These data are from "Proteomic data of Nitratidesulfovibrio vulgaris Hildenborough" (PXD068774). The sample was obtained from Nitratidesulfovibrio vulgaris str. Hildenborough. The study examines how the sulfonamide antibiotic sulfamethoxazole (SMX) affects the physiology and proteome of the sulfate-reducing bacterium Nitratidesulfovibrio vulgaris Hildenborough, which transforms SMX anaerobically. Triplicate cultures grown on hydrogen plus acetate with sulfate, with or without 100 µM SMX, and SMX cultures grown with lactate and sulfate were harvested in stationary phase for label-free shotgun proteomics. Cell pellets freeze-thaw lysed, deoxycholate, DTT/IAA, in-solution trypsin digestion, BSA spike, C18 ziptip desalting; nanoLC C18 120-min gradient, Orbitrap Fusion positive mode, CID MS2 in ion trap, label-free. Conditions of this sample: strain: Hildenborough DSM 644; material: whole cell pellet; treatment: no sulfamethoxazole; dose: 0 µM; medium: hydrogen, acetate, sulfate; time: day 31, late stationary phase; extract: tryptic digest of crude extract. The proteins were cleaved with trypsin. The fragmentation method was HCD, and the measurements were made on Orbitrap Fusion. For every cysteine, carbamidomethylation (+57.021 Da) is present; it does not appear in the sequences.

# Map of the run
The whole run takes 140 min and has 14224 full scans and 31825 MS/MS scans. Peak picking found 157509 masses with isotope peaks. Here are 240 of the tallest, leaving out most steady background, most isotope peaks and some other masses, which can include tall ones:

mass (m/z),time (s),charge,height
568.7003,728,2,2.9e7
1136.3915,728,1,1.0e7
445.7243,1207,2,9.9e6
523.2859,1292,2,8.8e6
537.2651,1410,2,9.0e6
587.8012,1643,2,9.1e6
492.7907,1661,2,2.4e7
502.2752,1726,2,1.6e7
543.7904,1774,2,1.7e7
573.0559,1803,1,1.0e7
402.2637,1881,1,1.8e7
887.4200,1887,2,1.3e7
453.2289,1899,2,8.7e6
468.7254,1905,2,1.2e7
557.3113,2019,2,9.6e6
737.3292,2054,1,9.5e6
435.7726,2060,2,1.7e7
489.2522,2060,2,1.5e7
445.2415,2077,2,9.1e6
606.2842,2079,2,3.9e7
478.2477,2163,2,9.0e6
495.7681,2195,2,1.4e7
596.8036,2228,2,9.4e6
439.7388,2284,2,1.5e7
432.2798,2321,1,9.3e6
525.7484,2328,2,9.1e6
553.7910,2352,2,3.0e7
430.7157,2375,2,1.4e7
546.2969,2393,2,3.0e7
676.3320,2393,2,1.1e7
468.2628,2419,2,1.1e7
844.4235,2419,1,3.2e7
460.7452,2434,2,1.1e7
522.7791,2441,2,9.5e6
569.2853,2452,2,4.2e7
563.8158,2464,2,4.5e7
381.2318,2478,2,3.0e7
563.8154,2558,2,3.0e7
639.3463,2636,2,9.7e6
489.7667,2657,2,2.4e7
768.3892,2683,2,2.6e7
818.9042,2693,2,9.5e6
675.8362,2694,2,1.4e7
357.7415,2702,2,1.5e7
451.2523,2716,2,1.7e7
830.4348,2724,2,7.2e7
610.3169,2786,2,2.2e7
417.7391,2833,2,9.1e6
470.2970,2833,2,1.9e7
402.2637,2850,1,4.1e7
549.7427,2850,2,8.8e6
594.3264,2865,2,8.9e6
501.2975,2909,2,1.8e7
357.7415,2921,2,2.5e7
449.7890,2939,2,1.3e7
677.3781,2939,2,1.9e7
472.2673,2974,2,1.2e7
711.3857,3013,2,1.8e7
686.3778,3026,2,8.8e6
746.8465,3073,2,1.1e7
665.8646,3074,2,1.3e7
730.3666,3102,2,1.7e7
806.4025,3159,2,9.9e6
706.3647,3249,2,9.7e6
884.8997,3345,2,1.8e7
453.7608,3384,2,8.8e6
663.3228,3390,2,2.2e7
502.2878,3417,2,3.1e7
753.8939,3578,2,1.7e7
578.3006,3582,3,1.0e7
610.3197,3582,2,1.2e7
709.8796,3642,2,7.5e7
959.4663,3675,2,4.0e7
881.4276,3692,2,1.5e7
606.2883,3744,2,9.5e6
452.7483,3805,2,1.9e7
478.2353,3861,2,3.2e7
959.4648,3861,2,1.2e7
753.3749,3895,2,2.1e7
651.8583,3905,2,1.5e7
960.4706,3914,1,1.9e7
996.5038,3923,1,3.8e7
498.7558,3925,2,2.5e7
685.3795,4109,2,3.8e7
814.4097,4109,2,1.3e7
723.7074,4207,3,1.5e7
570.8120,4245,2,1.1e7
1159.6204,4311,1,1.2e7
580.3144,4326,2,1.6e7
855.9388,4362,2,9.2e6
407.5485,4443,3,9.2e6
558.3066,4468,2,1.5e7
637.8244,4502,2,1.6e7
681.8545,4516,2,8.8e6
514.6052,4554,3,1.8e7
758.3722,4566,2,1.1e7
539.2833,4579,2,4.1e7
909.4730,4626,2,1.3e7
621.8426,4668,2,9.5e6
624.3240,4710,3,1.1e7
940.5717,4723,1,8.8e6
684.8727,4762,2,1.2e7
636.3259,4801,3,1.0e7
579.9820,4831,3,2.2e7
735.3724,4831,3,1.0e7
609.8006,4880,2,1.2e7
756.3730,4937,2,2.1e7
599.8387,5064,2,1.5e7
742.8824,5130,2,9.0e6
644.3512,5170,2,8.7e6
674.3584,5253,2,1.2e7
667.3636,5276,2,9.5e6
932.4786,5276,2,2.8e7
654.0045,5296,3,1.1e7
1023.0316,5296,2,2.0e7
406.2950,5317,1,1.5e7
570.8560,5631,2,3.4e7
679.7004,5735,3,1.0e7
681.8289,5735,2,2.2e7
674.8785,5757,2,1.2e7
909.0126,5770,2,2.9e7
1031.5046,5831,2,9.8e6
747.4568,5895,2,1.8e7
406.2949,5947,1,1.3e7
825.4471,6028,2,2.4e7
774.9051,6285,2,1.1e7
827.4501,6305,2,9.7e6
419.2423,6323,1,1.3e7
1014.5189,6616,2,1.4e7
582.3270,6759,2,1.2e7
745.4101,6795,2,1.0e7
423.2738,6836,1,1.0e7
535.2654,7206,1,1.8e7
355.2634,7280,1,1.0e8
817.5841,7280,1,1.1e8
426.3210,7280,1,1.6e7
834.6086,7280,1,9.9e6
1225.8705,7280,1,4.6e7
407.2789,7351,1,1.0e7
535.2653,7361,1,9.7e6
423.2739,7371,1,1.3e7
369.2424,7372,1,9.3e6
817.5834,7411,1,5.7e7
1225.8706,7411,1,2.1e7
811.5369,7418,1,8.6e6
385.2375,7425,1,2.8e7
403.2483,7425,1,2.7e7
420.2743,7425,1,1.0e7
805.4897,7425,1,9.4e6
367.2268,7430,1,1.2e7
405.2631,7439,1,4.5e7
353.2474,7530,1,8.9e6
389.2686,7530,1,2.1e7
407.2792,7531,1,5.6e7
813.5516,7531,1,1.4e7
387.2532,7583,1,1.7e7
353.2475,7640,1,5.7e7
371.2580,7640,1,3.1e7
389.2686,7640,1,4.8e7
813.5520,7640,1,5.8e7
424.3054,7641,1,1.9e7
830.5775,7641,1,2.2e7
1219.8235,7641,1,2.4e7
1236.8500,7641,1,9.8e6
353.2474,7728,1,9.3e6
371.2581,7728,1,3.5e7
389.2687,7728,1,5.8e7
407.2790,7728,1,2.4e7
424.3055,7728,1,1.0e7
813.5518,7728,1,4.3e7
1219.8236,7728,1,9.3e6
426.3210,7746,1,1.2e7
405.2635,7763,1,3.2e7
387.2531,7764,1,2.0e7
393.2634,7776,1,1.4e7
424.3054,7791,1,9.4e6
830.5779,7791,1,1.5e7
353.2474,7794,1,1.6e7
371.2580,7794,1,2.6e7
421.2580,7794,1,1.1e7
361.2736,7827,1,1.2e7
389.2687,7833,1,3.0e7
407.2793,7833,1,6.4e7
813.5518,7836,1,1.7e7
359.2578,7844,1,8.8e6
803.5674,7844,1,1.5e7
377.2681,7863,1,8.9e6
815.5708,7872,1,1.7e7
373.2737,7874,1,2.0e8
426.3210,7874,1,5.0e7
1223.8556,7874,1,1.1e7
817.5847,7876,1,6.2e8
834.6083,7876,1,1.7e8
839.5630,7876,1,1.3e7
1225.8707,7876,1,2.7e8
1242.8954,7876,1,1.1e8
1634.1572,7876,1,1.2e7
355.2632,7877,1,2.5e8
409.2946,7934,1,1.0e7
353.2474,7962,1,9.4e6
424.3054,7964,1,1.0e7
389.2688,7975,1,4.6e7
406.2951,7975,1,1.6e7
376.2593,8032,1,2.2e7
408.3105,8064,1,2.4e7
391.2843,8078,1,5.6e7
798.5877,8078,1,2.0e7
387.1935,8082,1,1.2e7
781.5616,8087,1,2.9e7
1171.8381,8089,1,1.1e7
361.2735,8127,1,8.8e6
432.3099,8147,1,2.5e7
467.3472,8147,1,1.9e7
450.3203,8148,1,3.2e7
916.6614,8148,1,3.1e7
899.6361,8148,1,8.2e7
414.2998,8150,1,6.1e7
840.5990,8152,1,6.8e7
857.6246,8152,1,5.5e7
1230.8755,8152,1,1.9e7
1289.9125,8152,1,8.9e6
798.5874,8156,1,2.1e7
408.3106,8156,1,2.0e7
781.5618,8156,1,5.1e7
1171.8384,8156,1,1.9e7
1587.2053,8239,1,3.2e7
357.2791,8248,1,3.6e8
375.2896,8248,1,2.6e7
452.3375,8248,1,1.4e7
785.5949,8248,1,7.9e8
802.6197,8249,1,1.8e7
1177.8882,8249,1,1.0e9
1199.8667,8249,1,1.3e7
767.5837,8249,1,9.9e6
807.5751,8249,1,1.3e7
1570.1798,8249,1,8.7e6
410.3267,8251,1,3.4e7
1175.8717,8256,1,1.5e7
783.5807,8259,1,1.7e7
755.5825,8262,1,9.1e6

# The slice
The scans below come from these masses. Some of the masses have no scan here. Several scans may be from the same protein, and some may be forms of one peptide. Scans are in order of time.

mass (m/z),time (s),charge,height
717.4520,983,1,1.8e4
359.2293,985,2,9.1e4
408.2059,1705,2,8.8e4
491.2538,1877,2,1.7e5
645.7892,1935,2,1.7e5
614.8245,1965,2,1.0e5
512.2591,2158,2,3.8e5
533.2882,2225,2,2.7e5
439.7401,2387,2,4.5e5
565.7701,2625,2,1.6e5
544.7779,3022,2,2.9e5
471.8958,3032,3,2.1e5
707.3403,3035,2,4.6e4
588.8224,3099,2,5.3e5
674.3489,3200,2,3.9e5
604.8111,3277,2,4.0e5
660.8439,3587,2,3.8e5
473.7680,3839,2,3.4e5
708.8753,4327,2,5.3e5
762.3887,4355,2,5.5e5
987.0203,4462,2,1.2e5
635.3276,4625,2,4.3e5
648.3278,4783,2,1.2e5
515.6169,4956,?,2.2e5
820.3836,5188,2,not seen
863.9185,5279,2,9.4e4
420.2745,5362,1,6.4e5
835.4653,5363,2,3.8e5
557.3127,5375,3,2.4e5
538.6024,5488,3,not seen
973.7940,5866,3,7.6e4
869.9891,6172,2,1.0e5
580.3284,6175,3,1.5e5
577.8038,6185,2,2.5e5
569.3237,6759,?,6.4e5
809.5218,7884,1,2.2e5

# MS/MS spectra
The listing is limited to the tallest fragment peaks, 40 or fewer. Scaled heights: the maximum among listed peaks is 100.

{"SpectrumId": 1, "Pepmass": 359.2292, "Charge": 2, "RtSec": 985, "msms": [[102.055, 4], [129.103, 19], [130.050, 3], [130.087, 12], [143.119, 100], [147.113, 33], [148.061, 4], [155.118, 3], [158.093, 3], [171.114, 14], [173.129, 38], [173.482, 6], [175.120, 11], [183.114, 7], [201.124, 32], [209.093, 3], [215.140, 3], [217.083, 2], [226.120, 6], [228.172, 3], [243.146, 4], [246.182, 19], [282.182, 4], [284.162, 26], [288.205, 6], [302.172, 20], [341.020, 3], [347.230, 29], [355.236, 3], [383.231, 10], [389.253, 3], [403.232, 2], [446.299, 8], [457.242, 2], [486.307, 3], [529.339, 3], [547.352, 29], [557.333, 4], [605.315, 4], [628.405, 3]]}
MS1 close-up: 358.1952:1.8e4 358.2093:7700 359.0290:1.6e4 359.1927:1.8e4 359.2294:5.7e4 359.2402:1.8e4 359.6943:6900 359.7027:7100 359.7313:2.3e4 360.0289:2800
Ion assignments:
147.113	y1 +K
246.182	y2 +V
347.230	y3 +T
446.299	y4 +V
547.352	y5 +T
171.114	b2 +AV
129.103	y1-H2O
130.087	y1-NH3
228.172	y2-H2O
215.140	y4-NH3++
529.339	y5-H2O
628.405	y6-H2O
143.119	a2
173.129	int. VT-CO
183.114	int. VT-H2O
201.124	int. VT
284.162	int. TVT-H2O
302.172	int. TVT
Proposed peptide: AVTVTVK
P(correct): 90%

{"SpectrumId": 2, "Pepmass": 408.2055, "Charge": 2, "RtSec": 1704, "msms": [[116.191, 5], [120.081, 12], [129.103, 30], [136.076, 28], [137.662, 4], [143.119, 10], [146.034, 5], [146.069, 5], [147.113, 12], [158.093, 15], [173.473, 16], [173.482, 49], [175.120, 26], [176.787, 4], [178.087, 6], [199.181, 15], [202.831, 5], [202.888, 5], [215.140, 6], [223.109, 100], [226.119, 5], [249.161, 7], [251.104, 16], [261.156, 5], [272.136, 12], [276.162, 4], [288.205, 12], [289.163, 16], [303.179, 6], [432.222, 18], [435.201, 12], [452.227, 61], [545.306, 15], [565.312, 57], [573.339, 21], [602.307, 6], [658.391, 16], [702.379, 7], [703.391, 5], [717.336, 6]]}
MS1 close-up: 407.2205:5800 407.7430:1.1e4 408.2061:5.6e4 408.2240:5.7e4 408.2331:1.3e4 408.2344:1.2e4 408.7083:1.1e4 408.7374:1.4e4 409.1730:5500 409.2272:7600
Ion assignments:
175.120	y1 +R
289.163	y3 +GG
452.227	y4 +Y
565.312	y5 +I
251.104	b2 +SY
158.093	y1-NH3
272.136	y3-NH3
435.201	y4-NH3
223.109	a2
136.076	imm. Y
Proposed peptide: SYIYGGR
P(correct): 95%

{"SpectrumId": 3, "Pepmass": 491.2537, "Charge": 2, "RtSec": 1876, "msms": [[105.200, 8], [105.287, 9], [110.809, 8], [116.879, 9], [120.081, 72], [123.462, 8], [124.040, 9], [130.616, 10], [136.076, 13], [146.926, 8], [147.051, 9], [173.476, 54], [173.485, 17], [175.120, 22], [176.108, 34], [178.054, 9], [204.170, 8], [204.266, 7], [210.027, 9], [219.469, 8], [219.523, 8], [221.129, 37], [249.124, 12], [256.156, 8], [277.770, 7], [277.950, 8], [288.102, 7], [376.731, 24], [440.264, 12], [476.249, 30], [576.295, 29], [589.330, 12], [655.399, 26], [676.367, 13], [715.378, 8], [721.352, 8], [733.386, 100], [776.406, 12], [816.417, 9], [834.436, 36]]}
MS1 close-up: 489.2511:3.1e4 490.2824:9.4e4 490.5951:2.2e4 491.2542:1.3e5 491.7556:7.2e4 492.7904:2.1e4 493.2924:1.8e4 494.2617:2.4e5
Ion assignments:
175.120	y1 +R
476.249	y4 +VSD
589.330	y5 +I
676.367	y6 +S
733.386	y7 +G
834.436	y8 +T
249.124	b2 +FT
715.378	y7-H2O
816.417	y8-H2O
221.129	a2
120.081	imm. F
Proposed peptide: FTGSIVSDR
P(correct): 99%

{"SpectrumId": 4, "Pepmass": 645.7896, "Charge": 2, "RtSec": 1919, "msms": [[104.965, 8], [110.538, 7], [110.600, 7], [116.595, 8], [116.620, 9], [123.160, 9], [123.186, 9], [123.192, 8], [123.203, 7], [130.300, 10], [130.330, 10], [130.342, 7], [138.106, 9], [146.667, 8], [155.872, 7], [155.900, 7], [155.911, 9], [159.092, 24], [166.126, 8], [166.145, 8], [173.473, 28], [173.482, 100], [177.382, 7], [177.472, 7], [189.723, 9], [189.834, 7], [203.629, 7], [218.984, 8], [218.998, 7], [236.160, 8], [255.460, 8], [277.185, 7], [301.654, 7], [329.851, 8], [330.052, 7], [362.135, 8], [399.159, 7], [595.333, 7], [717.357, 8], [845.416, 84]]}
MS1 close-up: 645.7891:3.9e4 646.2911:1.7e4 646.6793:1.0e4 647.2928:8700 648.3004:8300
Ion assignments:
717.357	y6
845.416	y8 +GA
159.092	imm. W
Proposed peptide: GSDWGADQEVAR
P(correct): 60%

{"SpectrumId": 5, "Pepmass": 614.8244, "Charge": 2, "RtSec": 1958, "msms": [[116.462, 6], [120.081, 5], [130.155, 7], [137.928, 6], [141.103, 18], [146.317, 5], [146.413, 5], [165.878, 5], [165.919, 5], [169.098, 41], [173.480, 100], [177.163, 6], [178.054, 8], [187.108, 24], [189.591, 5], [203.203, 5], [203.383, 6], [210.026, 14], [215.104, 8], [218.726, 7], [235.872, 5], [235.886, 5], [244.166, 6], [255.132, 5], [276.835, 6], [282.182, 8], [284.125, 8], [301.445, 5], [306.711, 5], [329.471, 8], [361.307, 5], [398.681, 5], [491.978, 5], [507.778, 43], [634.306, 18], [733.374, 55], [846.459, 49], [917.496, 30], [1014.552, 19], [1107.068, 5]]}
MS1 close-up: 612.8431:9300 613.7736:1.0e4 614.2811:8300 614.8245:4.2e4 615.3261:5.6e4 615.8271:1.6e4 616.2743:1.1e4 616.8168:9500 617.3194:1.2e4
Ion assignments:
634.306	y6
733.374	y7 +V
846.459	y8 +I
917.496	y9 +A
1014.552	y10 +P
507.778	y10++
215.104	b2 +VD
187.108	a2
141.103	int. PA-CO
169.098	int. PA
282.182	int. PAI
284.125	int. DPA
Proposed peptide: VDPAIVEEAGTK
P(correct): 90%

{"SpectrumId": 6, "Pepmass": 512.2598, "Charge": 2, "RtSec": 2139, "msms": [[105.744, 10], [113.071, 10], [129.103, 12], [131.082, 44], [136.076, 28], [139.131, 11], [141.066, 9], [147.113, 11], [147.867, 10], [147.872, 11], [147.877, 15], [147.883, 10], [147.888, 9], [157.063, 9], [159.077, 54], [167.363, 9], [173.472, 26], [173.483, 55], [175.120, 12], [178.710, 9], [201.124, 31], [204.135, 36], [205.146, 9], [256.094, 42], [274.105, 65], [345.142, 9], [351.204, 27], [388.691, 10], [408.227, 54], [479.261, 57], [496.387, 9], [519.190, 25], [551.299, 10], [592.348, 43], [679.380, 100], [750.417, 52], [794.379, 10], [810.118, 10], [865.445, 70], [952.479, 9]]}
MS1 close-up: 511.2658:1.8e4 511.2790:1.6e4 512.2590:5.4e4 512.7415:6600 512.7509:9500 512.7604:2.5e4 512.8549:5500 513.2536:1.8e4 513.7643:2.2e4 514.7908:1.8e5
Ion assignments:
147.113	y1 +K
204.135	y2 +G
351.204	y3 +F
408.227	y4 +G
479.261	y5 +A
592.348	y6 +L
679.380	y7 +S
750.417	y8 +A
865.445	y9 +D
952.479	y10 +S
159.077	b2 +AS
274.105	b3 +D
345.142	b4 +A
129.103	y1-H2O
141.066	b2-H2O
256.094	b3-H2O
131.082	a2
201.124	int. SL
Proposed peptide: ASDASLAGFGK
P(correct): 99%

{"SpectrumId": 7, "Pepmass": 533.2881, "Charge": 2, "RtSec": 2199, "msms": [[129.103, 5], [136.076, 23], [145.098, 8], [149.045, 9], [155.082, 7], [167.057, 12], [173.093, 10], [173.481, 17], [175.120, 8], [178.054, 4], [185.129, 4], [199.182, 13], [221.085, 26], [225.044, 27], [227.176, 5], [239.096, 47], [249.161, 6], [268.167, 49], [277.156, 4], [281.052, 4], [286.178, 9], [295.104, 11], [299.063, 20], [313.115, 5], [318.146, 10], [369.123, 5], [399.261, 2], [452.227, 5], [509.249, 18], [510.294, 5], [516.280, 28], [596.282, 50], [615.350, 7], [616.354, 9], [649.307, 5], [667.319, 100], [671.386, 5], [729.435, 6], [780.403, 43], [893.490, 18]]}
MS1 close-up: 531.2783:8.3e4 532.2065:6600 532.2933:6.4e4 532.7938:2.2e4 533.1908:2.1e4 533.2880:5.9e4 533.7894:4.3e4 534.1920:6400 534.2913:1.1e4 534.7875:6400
Ion assignments:
175.120	y1 +R
452.227	y4 +GYG
509.249	y5 +G
596.282	y6 +S
667.319	y7 +A
780.403	y8 +I
893.490	y9 +L
173.093	b2 +AT
286.178	b3 +L
399.261	b4 +I
649.307	y7-H2O
155.082	b2-H2O
268.167	b3-H2O
145.098	a2
185.129	int. IA
199.182	int. LI-CO
227.176	int. LI
136.076	imm. Y
Proposed peptide: ATLIASGGYGR
P(correct): 99%

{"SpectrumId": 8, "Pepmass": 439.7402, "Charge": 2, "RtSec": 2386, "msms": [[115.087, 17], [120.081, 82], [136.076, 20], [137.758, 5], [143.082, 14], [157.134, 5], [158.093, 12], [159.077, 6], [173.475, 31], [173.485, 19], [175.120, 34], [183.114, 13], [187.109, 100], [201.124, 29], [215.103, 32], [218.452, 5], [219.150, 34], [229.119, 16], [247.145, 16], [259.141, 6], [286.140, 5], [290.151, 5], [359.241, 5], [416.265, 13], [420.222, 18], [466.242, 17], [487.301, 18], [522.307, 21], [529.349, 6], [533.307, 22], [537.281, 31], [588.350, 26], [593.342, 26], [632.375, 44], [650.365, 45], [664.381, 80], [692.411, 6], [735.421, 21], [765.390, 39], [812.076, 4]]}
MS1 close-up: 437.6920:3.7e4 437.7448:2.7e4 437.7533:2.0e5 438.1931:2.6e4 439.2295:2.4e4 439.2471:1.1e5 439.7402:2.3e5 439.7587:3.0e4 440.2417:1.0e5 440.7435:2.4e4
Ion assignments:
175.120	y1 +R
466.242	y3 +QY
537.281	y4 +A
650.365	y5 +L
765.390	y6 +D
229.119	b2 +LD
158.093	y1-NH3
201.124	a2
136.076	imm. Y
Proposed peptide: LDLAQYR
P(correct): 80%

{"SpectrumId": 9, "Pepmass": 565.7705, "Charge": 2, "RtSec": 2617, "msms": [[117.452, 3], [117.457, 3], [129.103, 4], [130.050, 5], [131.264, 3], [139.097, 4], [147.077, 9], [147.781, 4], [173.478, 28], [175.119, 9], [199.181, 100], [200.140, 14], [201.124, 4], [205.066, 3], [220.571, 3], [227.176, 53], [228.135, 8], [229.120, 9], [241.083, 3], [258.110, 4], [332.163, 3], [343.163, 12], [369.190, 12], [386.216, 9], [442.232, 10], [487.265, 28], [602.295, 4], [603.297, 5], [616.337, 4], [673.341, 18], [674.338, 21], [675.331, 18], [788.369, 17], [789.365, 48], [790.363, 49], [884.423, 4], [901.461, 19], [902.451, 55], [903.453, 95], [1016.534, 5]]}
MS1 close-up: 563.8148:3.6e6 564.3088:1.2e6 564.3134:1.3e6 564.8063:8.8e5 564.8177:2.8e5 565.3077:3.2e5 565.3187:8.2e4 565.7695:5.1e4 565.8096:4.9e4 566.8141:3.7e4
Ion assignments:
673.341	y6
901.461	y8 +DI
129.103	y1-H2O
442.232	y4-NH3
884.423	y8-NH3
Proposed peptide: DNDIDVNPTK
P(correct): 35%
Other candidates: DNIDDVNPTK 10%
The order of two neighbouring residues is in doubt.

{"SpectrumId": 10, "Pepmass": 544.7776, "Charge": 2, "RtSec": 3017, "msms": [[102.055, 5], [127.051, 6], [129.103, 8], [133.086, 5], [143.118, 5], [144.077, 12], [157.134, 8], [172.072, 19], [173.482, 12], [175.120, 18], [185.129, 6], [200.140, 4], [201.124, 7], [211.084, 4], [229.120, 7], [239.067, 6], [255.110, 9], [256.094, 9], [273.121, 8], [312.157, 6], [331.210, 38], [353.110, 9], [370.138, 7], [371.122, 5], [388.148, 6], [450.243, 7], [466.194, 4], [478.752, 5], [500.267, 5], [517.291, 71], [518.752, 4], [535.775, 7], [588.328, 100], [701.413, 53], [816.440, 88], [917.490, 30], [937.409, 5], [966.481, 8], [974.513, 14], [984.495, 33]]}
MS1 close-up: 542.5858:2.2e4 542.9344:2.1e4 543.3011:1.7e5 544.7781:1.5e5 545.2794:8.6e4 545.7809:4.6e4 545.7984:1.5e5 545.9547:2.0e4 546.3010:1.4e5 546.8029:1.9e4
Ion assignments:
175.120	y1 +R
331.210	y3 +GV
517.291	y4 +W
588.328	y5 +A
701.413	y6 +L
816.440	y7 +D
917.490	y8 +T
974.513	y9 +G
172.072	b2 +NG
273.121	b3 +T
388.148	b4 +D
500.267	y4-NH3
450.243	y8-H2O++
478.752	y9-H2O++
255.110	b3-H2O
256.094	b3-NH3
370.138	b4-H2O
371.122	b4-NH3
144.077	a2
535.775	parent-H2O++
157.134	int. LA-CO
185.129	int. LA
201.124	int. DL-CO
229.120	int. DL
Proposed peptide: NGTDLAWGVR
P(correct): 99%

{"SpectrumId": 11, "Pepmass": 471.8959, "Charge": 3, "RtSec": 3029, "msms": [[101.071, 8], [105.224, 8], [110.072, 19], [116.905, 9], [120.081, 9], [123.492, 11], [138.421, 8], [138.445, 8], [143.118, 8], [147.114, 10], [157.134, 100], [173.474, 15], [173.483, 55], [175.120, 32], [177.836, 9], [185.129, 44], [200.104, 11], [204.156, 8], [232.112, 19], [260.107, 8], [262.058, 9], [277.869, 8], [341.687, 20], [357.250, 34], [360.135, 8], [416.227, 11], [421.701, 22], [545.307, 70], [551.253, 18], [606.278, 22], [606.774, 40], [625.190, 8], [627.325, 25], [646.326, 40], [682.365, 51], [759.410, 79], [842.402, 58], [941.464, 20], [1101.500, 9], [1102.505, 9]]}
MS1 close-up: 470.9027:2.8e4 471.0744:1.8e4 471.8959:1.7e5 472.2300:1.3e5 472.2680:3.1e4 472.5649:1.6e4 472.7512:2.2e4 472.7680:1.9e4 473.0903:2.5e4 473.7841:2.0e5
Ion assignments:
175.120	y1 +R
545.307	y5
682.365	y6 +H
341.687	y6++
842.402	y7 +C
421.701	y7++
941.464	y8 +V
1101.500	y9 +C
551.253	y9++
185.129	b2 +LA
606.278	y10-H2O++
606.774	y10-NH3++
157.134	a2
200.104	int. AQ
232.112	int. CV-CO
260.107	int. CV
360.135	int. AQC
101.071	imm. Q
110.072	imm. H
1102.505	y9 isotope
Proposed peptide: LAQCVCHGALER
P(correct): 99%

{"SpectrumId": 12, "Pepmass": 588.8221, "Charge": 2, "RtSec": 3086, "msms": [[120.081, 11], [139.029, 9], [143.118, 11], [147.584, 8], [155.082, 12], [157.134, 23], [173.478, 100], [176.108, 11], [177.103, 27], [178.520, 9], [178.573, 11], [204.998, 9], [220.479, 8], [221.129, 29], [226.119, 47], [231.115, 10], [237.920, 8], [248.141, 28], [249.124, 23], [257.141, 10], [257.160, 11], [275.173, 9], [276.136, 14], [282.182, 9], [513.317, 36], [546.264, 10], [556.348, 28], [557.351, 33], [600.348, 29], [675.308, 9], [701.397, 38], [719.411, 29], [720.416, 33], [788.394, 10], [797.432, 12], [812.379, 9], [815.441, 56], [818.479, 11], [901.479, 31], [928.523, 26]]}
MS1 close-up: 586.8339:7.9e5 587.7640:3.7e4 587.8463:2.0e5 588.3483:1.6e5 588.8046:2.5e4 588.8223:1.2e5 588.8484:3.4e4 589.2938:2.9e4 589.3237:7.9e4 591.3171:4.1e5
Ion assignments:
513.317	y5
257.160	y5++
600.348	y6 +S
701.397	y7 +T
815.441	y8 +N
928.523	y9 +I
249.124	b2 +FT
797.432	y8-H2O
231.115	b2-H2O
221.129	a2
282.182	int. PLA
120.081	imm. F
Proposed peptide: FTINTSPLAGR
P(correct): 99%
Looks chimeric with: ATALVYPALAGK, charge 2, m/z 587.85; its peaks: y3 275.173, y6 556.348, y7 719.411, y8 818.479

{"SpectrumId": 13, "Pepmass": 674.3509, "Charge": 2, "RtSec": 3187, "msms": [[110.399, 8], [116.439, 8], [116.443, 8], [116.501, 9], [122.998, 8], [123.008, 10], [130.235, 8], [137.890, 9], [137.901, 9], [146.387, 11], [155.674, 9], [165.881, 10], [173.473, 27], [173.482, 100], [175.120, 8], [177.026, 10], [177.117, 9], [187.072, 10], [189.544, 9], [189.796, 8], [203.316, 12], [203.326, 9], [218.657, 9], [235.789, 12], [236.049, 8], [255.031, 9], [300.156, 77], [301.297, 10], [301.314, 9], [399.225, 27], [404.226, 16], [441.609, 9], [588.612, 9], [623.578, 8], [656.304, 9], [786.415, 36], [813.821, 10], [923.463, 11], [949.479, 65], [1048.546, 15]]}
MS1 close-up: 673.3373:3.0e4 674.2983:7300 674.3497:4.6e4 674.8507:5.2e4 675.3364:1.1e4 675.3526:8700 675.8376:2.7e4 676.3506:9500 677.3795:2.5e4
Ion assignments:
175.120	y1 +R
404.226	y4 +GTA
786.415	y8
949.479	y9 +Y
1048.546	y10 +V
187.072	b2 +DA
300.156	b3 +L
399.225	b4 +V
656.304	y7-NH3
Proposed peptide: DALVYIGPDGTAR
P(correct): 99%

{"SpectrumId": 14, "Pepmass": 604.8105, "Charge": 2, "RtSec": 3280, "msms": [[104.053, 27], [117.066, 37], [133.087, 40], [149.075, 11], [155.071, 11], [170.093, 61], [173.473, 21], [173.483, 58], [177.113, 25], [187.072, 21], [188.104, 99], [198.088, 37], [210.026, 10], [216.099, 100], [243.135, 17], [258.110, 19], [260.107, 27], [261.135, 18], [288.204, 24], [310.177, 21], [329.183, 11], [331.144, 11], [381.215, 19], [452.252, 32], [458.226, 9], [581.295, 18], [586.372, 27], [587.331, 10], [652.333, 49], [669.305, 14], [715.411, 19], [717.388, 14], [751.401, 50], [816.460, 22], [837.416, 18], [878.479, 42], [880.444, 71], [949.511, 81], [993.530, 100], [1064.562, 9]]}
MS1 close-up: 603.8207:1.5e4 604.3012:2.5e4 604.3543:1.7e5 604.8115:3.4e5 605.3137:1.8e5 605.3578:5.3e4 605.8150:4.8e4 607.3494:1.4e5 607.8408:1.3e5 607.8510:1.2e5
Ion assignments:
288.204	y2 +LR
586.372	y5 +GLQ
715.411	y6 +E
878.479	y7 +Y
949.511	y8 +A
260.107	b2 +MQ
331.144	b3 +A
104.053	imm. M
Proposed peptide: MQAYEGLQLR
P(correct): 99%

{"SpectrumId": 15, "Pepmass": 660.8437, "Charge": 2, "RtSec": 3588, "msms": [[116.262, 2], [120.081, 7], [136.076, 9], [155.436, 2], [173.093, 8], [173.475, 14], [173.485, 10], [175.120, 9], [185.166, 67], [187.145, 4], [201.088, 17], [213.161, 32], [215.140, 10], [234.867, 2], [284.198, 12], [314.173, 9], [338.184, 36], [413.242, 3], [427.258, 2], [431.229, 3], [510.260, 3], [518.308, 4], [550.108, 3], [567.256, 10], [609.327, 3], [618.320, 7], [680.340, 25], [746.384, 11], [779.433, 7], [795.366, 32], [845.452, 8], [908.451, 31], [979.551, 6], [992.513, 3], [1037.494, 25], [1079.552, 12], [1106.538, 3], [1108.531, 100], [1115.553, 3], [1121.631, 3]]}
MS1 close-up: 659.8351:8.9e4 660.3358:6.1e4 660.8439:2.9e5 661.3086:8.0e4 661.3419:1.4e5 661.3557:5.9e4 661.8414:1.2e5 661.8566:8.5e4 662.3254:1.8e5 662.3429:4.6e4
Ion assignments:
175.120	y1 +R
338.184	y2 +Y
567.256	y4 +ND
680.340	y5 +I
795.366	y6 +D
908.451	y7 +L
1037.494	y8 +E
1108.531	y9 +A
213.161	b2 +VI
284.198	b3 +A
413.242	b4 +E
185.166	a2
173.093	int. AE-CO
201.088	int. AE
314.173	int. IAE
427.258	int. IAEL
136.076	imm. Y
Proposed peptide: VIAELDINDYR
P(correct): 99%

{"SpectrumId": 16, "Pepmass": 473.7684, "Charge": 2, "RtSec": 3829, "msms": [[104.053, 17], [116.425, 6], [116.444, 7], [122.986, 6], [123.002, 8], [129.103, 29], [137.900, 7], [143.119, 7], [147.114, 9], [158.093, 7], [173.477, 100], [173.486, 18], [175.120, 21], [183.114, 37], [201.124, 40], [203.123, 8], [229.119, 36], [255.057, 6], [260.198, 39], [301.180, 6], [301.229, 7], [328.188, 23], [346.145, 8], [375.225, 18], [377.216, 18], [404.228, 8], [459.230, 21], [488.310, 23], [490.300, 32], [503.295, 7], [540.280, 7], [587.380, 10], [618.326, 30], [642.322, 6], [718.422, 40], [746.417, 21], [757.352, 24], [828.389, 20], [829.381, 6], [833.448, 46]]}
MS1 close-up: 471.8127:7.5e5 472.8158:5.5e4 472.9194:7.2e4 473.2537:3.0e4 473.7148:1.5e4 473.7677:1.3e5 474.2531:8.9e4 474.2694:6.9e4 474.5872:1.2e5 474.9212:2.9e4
Ion assignments:
147.114	y1 +K
260.198	y2 +L
375.225	y3 +D
488.310	y4 +L
587.380	y5 +V
718.422	y6 +M
833.448	y7 +D
229.119	b2 +LD
459.230	b4 +MV
129.103	y1-H2O
201.124	a2
328.188	int. VLD
346.145	int. DMV
104.053	imm. M
Proposed peptide: LDMVLDLK
P(correct): 99%
Looks chimeric with: EVIDAFKDVASAR, charge 3, m/z 474.25; its peaks: y1 175.120, y4 404.228, y5 503.295, y6 618.326, y7 746.417

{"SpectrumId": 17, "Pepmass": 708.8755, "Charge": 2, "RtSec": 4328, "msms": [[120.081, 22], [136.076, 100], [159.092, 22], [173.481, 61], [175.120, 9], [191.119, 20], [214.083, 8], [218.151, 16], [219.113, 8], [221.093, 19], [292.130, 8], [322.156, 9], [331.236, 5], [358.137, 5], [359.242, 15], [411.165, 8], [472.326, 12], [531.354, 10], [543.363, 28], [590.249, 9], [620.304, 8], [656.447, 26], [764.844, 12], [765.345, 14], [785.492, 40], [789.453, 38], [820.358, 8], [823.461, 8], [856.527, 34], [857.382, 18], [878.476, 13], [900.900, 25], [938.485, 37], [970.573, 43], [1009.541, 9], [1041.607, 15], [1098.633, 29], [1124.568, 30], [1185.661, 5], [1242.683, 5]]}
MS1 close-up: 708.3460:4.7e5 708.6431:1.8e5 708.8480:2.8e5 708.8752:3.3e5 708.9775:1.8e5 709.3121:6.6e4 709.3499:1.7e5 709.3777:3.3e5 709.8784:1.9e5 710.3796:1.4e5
Ion assignments:
175.120	y1 +R
359.242	y3 +AL
472.326	y4 +L
543.363	y5 +A
656.447	y6 +L
785.492	y7 +E
856.527	y8 +A
970.573	y9 +N
1041.607	y10 +A
1098.633	y11 +G
1185.661	y12 +S
1242.683	y13 +G
214.083	b3-H2O
358.137	b5-H2O
Proposed peptide: SSGSGANAELALALR
P(correct): 99%
Looks chimeric with: GAYWDYETVIAK, charge 2, m/z 708.35; its peaks: y2 218.151, b3 292.130, y3 331.236, y5 531.354, y7 823.461, y8 938.485, y9 1124.568

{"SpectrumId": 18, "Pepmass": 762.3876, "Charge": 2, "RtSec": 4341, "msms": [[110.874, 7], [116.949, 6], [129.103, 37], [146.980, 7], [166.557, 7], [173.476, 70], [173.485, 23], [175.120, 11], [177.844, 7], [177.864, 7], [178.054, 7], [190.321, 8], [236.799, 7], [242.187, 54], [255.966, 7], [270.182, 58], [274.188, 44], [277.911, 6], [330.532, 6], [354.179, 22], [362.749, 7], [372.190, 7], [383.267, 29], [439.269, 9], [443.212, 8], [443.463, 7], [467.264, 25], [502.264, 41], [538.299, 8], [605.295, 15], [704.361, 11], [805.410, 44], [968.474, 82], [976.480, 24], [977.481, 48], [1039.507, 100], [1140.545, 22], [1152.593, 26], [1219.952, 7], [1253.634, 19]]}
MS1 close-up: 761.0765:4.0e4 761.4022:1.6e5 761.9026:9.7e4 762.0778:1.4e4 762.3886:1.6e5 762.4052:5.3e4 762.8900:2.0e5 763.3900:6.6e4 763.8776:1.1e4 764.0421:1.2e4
Ion assignments:
175.120	y1 +R
274.188	y2 +V
605.295	y5 +SED
704.361	y6 +V
805.410	y7 +T
968.474	y8 +Y
1039.507	y9 +A
1152.593	y10 +I
1253.634	y11 +T
372.190	b5
354.179	b5-H2O
467.264	b6-H2O
538.299	b7-H2O
Proposed peptide: GGVGTIAYTVSEDVR
P(correct): 99%

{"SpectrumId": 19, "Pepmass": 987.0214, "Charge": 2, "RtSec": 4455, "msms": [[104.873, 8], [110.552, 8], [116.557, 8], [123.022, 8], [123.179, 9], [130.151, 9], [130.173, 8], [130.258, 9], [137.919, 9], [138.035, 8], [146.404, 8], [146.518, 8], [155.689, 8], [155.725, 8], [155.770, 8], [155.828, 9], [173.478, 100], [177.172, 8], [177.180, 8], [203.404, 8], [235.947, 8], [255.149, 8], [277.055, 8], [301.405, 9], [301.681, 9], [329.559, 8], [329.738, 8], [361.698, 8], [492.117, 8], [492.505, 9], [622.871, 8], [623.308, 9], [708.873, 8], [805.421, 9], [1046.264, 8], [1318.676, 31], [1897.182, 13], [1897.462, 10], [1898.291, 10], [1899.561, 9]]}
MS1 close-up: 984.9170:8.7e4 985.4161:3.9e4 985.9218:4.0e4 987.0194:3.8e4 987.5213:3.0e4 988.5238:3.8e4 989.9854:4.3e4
Ion assignments:
805.421	y7
1318.676	y12
Proposed peptide: IVQSNLPDSLTPYADIAR
P(correct): 60%

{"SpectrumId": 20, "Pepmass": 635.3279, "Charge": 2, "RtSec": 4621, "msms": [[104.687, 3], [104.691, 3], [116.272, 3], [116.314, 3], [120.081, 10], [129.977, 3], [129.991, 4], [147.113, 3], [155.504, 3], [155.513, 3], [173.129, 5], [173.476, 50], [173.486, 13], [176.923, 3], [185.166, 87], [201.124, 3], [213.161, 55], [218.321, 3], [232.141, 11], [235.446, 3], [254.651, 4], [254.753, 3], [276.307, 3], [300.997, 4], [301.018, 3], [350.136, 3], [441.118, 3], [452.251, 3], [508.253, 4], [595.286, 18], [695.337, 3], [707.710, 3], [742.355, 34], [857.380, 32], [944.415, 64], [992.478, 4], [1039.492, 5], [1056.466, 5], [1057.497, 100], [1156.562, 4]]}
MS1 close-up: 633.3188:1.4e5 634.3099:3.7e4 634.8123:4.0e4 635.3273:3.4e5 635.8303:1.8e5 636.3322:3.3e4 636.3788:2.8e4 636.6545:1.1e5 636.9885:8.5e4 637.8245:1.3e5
Ion assignments:
232.141	y2 +GR
508.253	y4 +FE
595.286	y5 +S
742.355	y6 +F
857.380	y7 +D
944.415	y8 +S
1057.497	y9 +L
1156.562	y10 +V
213.161	b2 +LV
1039.492	y9-H2O
185.166	a2
173.129	int. LS-CO
201.124	int. LS
350.136	int. SDF
120.081	imm. F
Proposed peptide: LVLSDFSFEGR
P(correct): 99%

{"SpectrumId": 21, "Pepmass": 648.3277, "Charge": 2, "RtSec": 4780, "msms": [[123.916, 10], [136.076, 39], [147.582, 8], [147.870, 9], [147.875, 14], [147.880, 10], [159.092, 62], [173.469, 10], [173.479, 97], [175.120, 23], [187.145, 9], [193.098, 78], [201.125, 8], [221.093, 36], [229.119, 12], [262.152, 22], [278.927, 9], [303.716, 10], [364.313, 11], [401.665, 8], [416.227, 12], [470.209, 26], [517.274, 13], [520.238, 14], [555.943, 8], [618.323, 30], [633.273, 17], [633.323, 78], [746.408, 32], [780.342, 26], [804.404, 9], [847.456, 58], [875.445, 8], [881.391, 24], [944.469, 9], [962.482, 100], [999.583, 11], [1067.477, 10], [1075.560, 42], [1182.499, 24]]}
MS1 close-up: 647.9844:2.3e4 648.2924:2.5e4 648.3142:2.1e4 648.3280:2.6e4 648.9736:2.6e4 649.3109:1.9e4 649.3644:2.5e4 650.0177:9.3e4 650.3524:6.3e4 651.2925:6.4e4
Ion assignments:
175.120	y1 +R
262.152	y2 +S
520.238	y4 +EE
633.323	y5 +I
746.408	y6 +I
847.456	y7 +T
962.482	y8 +D
1075.560	y9 +L
221.093	b2 +GY
944.469	y8-H2O
193.098	a2
201.125	int. LD-CO
229.119	int. LD
136.076	imm. Y
Proposed peptide: GYLDTIIEESR
P(correct): 99%

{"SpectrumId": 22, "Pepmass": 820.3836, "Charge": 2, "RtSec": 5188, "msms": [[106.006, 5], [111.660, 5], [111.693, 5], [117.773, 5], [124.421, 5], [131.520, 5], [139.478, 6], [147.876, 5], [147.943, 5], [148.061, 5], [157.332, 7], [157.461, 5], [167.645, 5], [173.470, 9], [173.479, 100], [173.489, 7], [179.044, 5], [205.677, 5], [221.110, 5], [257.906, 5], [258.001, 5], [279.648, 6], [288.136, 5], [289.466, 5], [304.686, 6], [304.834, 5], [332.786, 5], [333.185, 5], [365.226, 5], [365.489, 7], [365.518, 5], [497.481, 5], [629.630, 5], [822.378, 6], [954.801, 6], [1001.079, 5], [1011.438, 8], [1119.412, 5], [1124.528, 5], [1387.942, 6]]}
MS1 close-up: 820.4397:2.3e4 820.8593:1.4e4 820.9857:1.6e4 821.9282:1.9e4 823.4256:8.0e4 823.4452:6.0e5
Ion assignments:
1011.438	y9
1124.528	y10 +L
288.136	b2 +TW
Proposed peptide: TWEVLFVDDGSTDR
P(correct): 60%

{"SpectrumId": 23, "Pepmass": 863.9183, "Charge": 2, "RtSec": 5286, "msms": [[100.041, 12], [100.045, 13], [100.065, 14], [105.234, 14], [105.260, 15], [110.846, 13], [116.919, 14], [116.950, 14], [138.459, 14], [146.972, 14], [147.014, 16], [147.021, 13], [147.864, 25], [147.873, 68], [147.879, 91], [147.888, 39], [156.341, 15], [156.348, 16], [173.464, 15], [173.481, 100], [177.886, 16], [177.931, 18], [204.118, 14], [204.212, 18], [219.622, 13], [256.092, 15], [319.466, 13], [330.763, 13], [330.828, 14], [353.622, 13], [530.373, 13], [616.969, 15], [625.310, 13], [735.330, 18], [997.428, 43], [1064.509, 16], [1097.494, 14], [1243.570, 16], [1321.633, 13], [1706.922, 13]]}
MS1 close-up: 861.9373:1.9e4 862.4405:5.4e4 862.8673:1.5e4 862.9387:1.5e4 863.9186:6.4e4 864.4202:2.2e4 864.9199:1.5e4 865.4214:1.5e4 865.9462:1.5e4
Ion assignments:
735.330	y7
997.428	y9 +FD
1243.570	y11 +FV
Proposed peptide: LLEGAFVFDGTGDETR
P(correct): 60%

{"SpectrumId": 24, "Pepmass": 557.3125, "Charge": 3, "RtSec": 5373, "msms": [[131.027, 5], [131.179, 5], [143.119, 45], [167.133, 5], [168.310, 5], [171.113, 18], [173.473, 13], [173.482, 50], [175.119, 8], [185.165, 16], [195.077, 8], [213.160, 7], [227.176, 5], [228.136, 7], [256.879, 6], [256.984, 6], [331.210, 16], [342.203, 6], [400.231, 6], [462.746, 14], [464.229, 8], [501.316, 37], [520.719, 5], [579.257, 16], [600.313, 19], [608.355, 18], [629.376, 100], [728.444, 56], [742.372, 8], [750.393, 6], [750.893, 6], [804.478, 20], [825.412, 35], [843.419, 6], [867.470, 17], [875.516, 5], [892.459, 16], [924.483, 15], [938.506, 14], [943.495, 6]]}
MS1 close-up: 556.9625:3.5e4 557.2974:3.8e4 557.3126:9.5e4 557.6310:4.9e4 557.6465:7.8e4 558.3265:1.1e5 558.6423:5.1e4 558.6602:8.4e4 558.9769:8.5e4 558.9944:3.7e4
Ion assignments:
175.119	y1 +R
331.210	y3 +VG
501.316	y5 +GI
629.376	y7 +AG
728.444	y8 +V
171.113	b2 +LG
228.136	b3 +G
742.372	b8
843.419	b9 +T
825.412	b9-H2O
924.483	b10-H2O
143.119	a2
185.165	int. IV-CO
213.160	int. IV
Proposed peptide: LGGNSLAETVVAGGIVGR
P(correct): 99%

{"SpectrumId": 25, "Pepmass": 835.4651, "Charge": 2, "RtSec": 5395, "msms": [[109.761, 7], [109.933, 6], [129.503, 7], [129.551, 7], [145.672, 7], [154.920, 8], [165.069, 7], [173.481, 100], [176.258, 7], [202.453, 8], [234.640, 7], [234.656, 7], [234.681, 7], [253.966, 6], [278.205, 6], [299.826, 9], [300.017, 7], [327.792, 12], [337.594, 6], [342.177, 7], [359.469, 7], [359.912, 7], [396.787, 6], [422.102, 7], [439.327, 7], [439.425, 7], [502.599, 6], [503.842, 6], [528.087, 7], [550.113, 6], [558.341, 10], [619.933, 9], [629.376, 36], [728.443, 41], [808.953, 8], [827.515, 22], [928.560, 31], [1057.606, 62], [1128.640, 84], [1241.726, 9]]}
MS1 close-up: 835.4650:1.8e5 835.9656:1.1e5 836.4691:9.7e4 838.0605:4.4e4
Ion assignments:
558.341	y6
629.376	y7 +A
728.443	y8 +V
827.515	y9 +V
928.560	y10 +T
1057.606	y11 +E
1128.640	y12 +A
1241.726	y13 +L
342.177	b4
Proposed peptide: LGGNSLAETVVAGGIVGR
P(correct): 99%

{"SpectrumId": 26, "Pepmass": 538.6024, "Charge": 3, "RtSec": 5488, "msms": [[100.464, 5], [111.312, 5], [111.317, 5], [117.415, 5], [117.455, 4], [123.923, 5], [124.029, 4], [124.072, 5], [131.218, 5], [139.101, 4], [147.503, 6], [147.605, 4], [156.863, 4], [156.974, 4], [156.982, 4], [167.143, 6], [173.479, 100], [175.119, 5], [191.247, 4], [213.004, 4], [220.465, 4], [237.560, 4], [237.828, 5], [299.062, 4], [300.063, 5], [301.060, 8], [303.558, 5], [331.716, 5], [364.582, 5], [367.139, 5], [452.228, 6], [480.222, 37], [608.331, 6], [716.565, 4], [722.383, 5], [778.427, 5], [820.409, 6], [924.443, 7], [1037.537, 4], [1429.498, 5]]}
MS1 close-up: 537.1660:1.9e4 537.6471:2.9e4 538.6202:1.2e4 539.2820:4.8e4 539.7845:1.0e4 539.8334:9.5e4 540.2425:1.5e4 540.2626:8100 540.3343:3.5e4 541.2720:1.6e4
Ion assignments:
608.331	y5
722.383	y6 +N
924.443	y8 +SD
1037.537	y9 +L
367.139	b3 +HDN
480.222	b4 +I
452.228	a4
Proposed peptide: HDNIPLSDNFLNSK
P(correct): 90%

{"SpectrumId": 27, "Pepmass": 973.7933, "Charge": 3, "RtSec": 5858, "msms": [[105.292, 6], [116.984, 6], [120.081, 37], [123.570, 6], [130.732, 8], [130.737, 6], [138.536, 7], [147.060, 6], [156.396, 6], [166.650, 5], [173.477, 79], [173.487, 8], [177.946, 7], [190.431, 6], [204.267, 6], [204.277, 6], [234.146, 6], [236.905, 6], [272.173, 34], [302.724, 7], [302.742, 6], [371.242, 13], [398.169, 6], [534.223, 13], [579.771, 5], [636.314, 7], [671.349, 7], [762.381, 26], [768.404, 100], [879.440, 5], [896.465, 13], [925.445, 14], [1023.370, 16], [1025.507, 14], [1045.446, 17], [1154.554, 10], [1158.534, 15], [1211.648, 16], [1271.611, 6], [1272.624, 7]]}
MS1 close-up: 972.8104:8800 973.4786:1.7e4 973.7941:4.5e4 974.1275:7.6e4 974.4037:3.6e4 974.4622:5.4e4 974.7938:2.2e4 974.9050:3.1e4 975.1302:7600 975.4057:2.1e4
Ion assignments:
272.173	y2 +PR
371.242	y3 +V
671.349	y6 +GQD
768.404	y7 +P
896.465	y8 +Q
1025.507	y9 +E
1154.554	y10 +E
1045.446	b9
1158.534	b10 +L
579.771	b10++
1271.611	b11 +L
636.314	b11++
879.440	y8-NH3
398.169	int. PGQD
120.081	imm. F
1272.624	b11 isotope
Proposed peptide: (ac)-TQTGQEKDDLLFFAEEEQPGQDVPR
P(correct): 85%

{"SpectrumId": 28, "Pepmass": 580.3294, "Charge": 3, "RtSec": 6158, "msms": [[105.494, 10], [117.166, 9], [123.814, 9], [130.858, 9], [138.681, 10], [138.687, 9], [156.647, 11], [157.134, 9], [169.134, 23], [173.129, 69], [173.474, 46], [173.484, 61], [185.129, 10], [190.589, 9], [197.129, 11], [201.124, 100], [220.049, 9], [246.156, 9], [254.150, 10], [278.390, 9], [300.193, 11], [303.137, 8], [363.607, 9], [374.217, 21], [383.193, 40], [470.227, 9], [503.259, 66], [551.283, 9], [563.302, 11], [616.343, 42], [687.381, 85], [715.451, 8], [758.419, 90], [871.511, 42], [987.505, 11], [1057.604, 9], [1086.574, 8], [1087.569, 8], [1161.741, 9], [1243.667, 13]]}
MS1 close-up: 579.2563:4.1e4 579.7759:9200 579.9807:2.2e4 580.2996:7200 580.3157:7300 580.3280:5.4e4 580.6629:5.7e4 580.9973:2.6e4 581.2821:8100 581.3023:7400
Ion assignments:
246.156	y2 +AR
374.217	y3 +Q
503.259	y4 +E
616.343	y5 +L
687.381	y6 +A
758.419	y7 +A
871.511	y8 +L
1057.604	y10 +SV
1243.667	y12 +GE
201.124	b2 +TV
300.193	b3 +V
173.129	a2
157.134	int. LA-CO
169.134	int. VP-CO
185.129	int. LA
197.129	int. VP
254.150	int. PVG
383.193	int. PVGE
470.227	int. PVGES
Proposed peptide: TVVPVGESVLAALEQAR
P(correct): 99%

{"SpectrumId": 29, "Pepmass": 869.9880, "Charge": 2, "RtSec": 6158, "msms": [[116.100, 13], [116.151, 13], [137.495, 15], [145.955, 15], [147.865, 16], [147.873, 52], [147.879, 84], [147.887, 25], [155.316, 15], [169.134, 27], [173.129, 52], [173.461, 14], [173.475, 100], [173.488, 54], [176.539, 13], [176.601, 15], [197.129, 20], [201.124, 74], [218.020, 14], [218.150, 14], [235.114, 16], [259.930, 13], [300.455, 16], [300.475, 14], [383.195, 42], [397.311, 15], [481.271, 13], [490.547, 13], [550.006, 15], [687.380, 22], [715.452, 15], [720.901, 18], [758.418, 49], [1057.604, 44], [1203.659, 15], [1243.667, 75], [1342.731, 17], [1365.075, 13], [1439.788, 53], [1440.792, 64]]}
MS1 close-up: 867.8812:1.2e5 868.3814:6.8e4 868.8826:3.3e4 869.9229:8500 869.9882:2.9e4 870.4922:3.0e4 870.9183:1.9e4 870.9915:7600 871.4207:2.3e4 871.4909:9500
The same neutral mass as scan 28, in a different charge state and at about the same time. The peaks in common include scan 28's b2, y6, y7, y10 and y12.
Ion assignments:
687.380	y6
758.418	y7 +A
1057.604	y10 +SVL
1243.667	y12 +GE
1342.731	y13 +V
1439.788	y14 +P
201.124	b2 +TV
173.129	a2
383.195	int. PVGE
1440.792	y14 isotope
Proposed peptide: TVVPVGESVLAALEQAR
P(correct): 90%

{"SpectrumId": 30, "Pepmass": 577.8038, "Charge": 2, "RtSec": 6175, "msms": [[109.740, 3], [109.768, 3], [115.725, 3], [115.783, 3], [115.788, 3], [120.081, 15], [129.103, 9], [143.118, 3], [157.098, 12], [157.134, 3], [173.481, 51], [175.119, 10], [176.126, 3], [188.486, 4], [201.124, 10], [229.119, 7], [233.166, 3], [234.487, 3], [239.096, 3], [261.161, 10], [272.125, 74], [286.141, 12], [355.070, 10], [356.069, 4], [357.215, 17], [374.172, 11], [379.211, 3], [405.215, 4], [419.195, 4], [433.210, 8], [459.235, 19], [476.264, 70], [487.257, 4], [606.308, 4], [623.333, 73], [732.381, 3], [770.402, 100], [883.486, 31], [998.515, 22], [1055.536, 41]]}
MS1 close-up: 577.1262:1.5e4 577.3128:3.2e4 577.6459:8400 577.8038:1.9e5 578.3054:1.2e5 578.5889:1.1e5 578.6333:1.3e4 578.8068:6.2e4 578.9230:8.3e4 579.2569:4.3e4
Ion assignments:
175.119	y1 +R
379.211	y3 +GF
476.264	y4 +P
623.333	y5 +F
770.402	y6 +F
883.486	y7 +L
998.515	y8 +D
1055.536	y9 +G
157.098	b2 +VG
272.125	b3 +D
459.235	y4-NH3
606.308	y5-NH3
129.103	a2
201.124	int. DL-CO
229.119	int. DL
233.166	int. LF-CO
261.161	int. LF
286.141	int. GDL
433.210	int. GDLF
120.081	imm. F
Proposed peptide: VGDLFFPGFR
P(correct): 99%

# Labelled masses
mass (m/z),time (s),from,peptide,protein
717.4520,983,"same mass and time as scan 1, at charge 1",AVTVTVK,"Peptidase, M23/M37 family (Q72AY9)"
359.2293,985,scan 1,AVTVTVK,"Peptidase, M23/M37 family (Q72AY9)"
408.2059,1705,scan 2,SYIYGGR,"Peptidase, M23/M37 family (Q72AY9)"
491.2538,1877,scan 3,FTGSIVSDR,typA
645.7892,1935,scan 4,GSDWGADQEVAR (uncertain),"fdrA, if the peptide is right"
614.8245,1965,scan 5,VDPAIVEEAGTK,ahbB
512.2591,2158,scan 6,ASDASLAGFGK,"Peptidase, M23/M37 family (Q72AY9)"
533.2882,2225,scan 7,ATLIASGGYGR,fdrA
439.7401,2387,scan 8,LDLAQYR (uncertain),"atpA, if the peptide is right"
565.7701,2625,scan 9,DNDIDVNPTK (only a guess),"typA, if the peptide is right"
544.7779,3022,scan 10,NGTDLAWGVR,fdrA
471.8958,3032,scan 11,LAQCVCHGALER,fdrA
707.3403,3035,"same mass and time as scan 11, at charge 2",LAQCVCHGALER,fdrA
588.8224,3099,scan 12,FTINTSPLAGR,typA
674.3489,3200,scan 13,DALVYIGPDGTAR,typA
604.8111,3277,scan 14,MQAYEGLQLR,typA
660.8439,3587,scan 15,VIAELDINDYR,histidine kinase (Q726Y8)
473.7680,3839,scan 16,LDMVLDLK,"Peptidase, M23/M37 family (Q72AY9)"
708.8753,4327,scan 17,SSGSGANAELALALR,fdrA
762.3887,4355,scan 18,GGVGTIAYTVSEDVR,"Peptidase, M23/M37 family (Q72AY9)"
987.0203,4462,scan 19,IVQSNLPDSLTPYADIAR (uncertain),"ahbB, if the peptide is right"
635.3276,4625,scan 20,LVLSDFSFEGR,histidine kinase (Q726Y8)
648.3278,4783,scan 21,GYLDTIIEESR,histidine kinase (Q726Y8)
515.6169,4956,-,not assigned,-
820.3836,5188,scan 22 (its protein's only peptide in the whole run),TWEVLFVDDGSTDR (uncertain),"Glycosyl transferase, group 2 family protein (Q72AE5), if the peptide is right (rests on one peptide)"
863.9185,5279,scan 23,LLEGAFVFDGTGDETR (uncertain),"NAD-dependent epimerase/dehydratase family protein (Q726W0), if the peptide is right"
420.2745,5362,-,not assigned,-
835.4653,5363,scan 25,LGGNSLAETVVAGGIVGR,fdrA
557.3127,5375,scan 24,LGGNSLAETVVAGGIVGR,fdrA
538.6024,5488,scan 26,HDNIPLSDNFLNSK,"Peptidase, M23/M37 family (Q72AY9)"
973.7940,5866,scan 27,(ac)-TQTGQEKDDLLFFAEEEQPGQDVPR,histidine kinase (Q726Y8)
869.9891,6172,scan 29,TVVPVGESVLAALEQAR,histidine kinase (Q726Y8)
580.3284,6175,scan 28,TVVPVGESVLAALEQAR,histidine kinase (Q726Y8)
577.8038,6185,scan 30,VGDLFFPGFR,"Peptidase, M23/M37 family (Q72AY9)"
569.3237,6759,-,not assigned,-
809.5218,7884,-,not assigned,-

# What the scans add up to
- Scans 1, 2, 6, 16, 18, 26 and 30: 7 peptides of Peptidase, M23/M37 family (DVU_1851, Q72AY9). These scans cover residues 49-56, 64-70, 112-122, 153-167, 173-182, 232-245 and 312-318 of its 440 residues.
- Scans 3, 12, 13 and 14: 4 peptides of Large ribosomal subunit assembly factor BipA (typA, Q729W6). These scans cover residues 240-252, 259-268, 316-326 and 488-496 of its 613 residues. Scan 9 may belong here too.
- Scans 7, 10, 11, 17, 24 and 25: 5 peptides of succinate dehydrogenase (fdrA, Q726C9). These scans cover residues 211-221, 406-423, 485-494, 510-524 and 531-542 of its 612 residues. Scan 4 may belong here too.
- Scans 15, 20, 21, 27, 28 and 29: 5 peptides of histidine kinase (DVU_2968, Q726Y8). These scans cover residues 2-26, 49-59, 130-140, 211-221 and 242-258 of its 398 residues.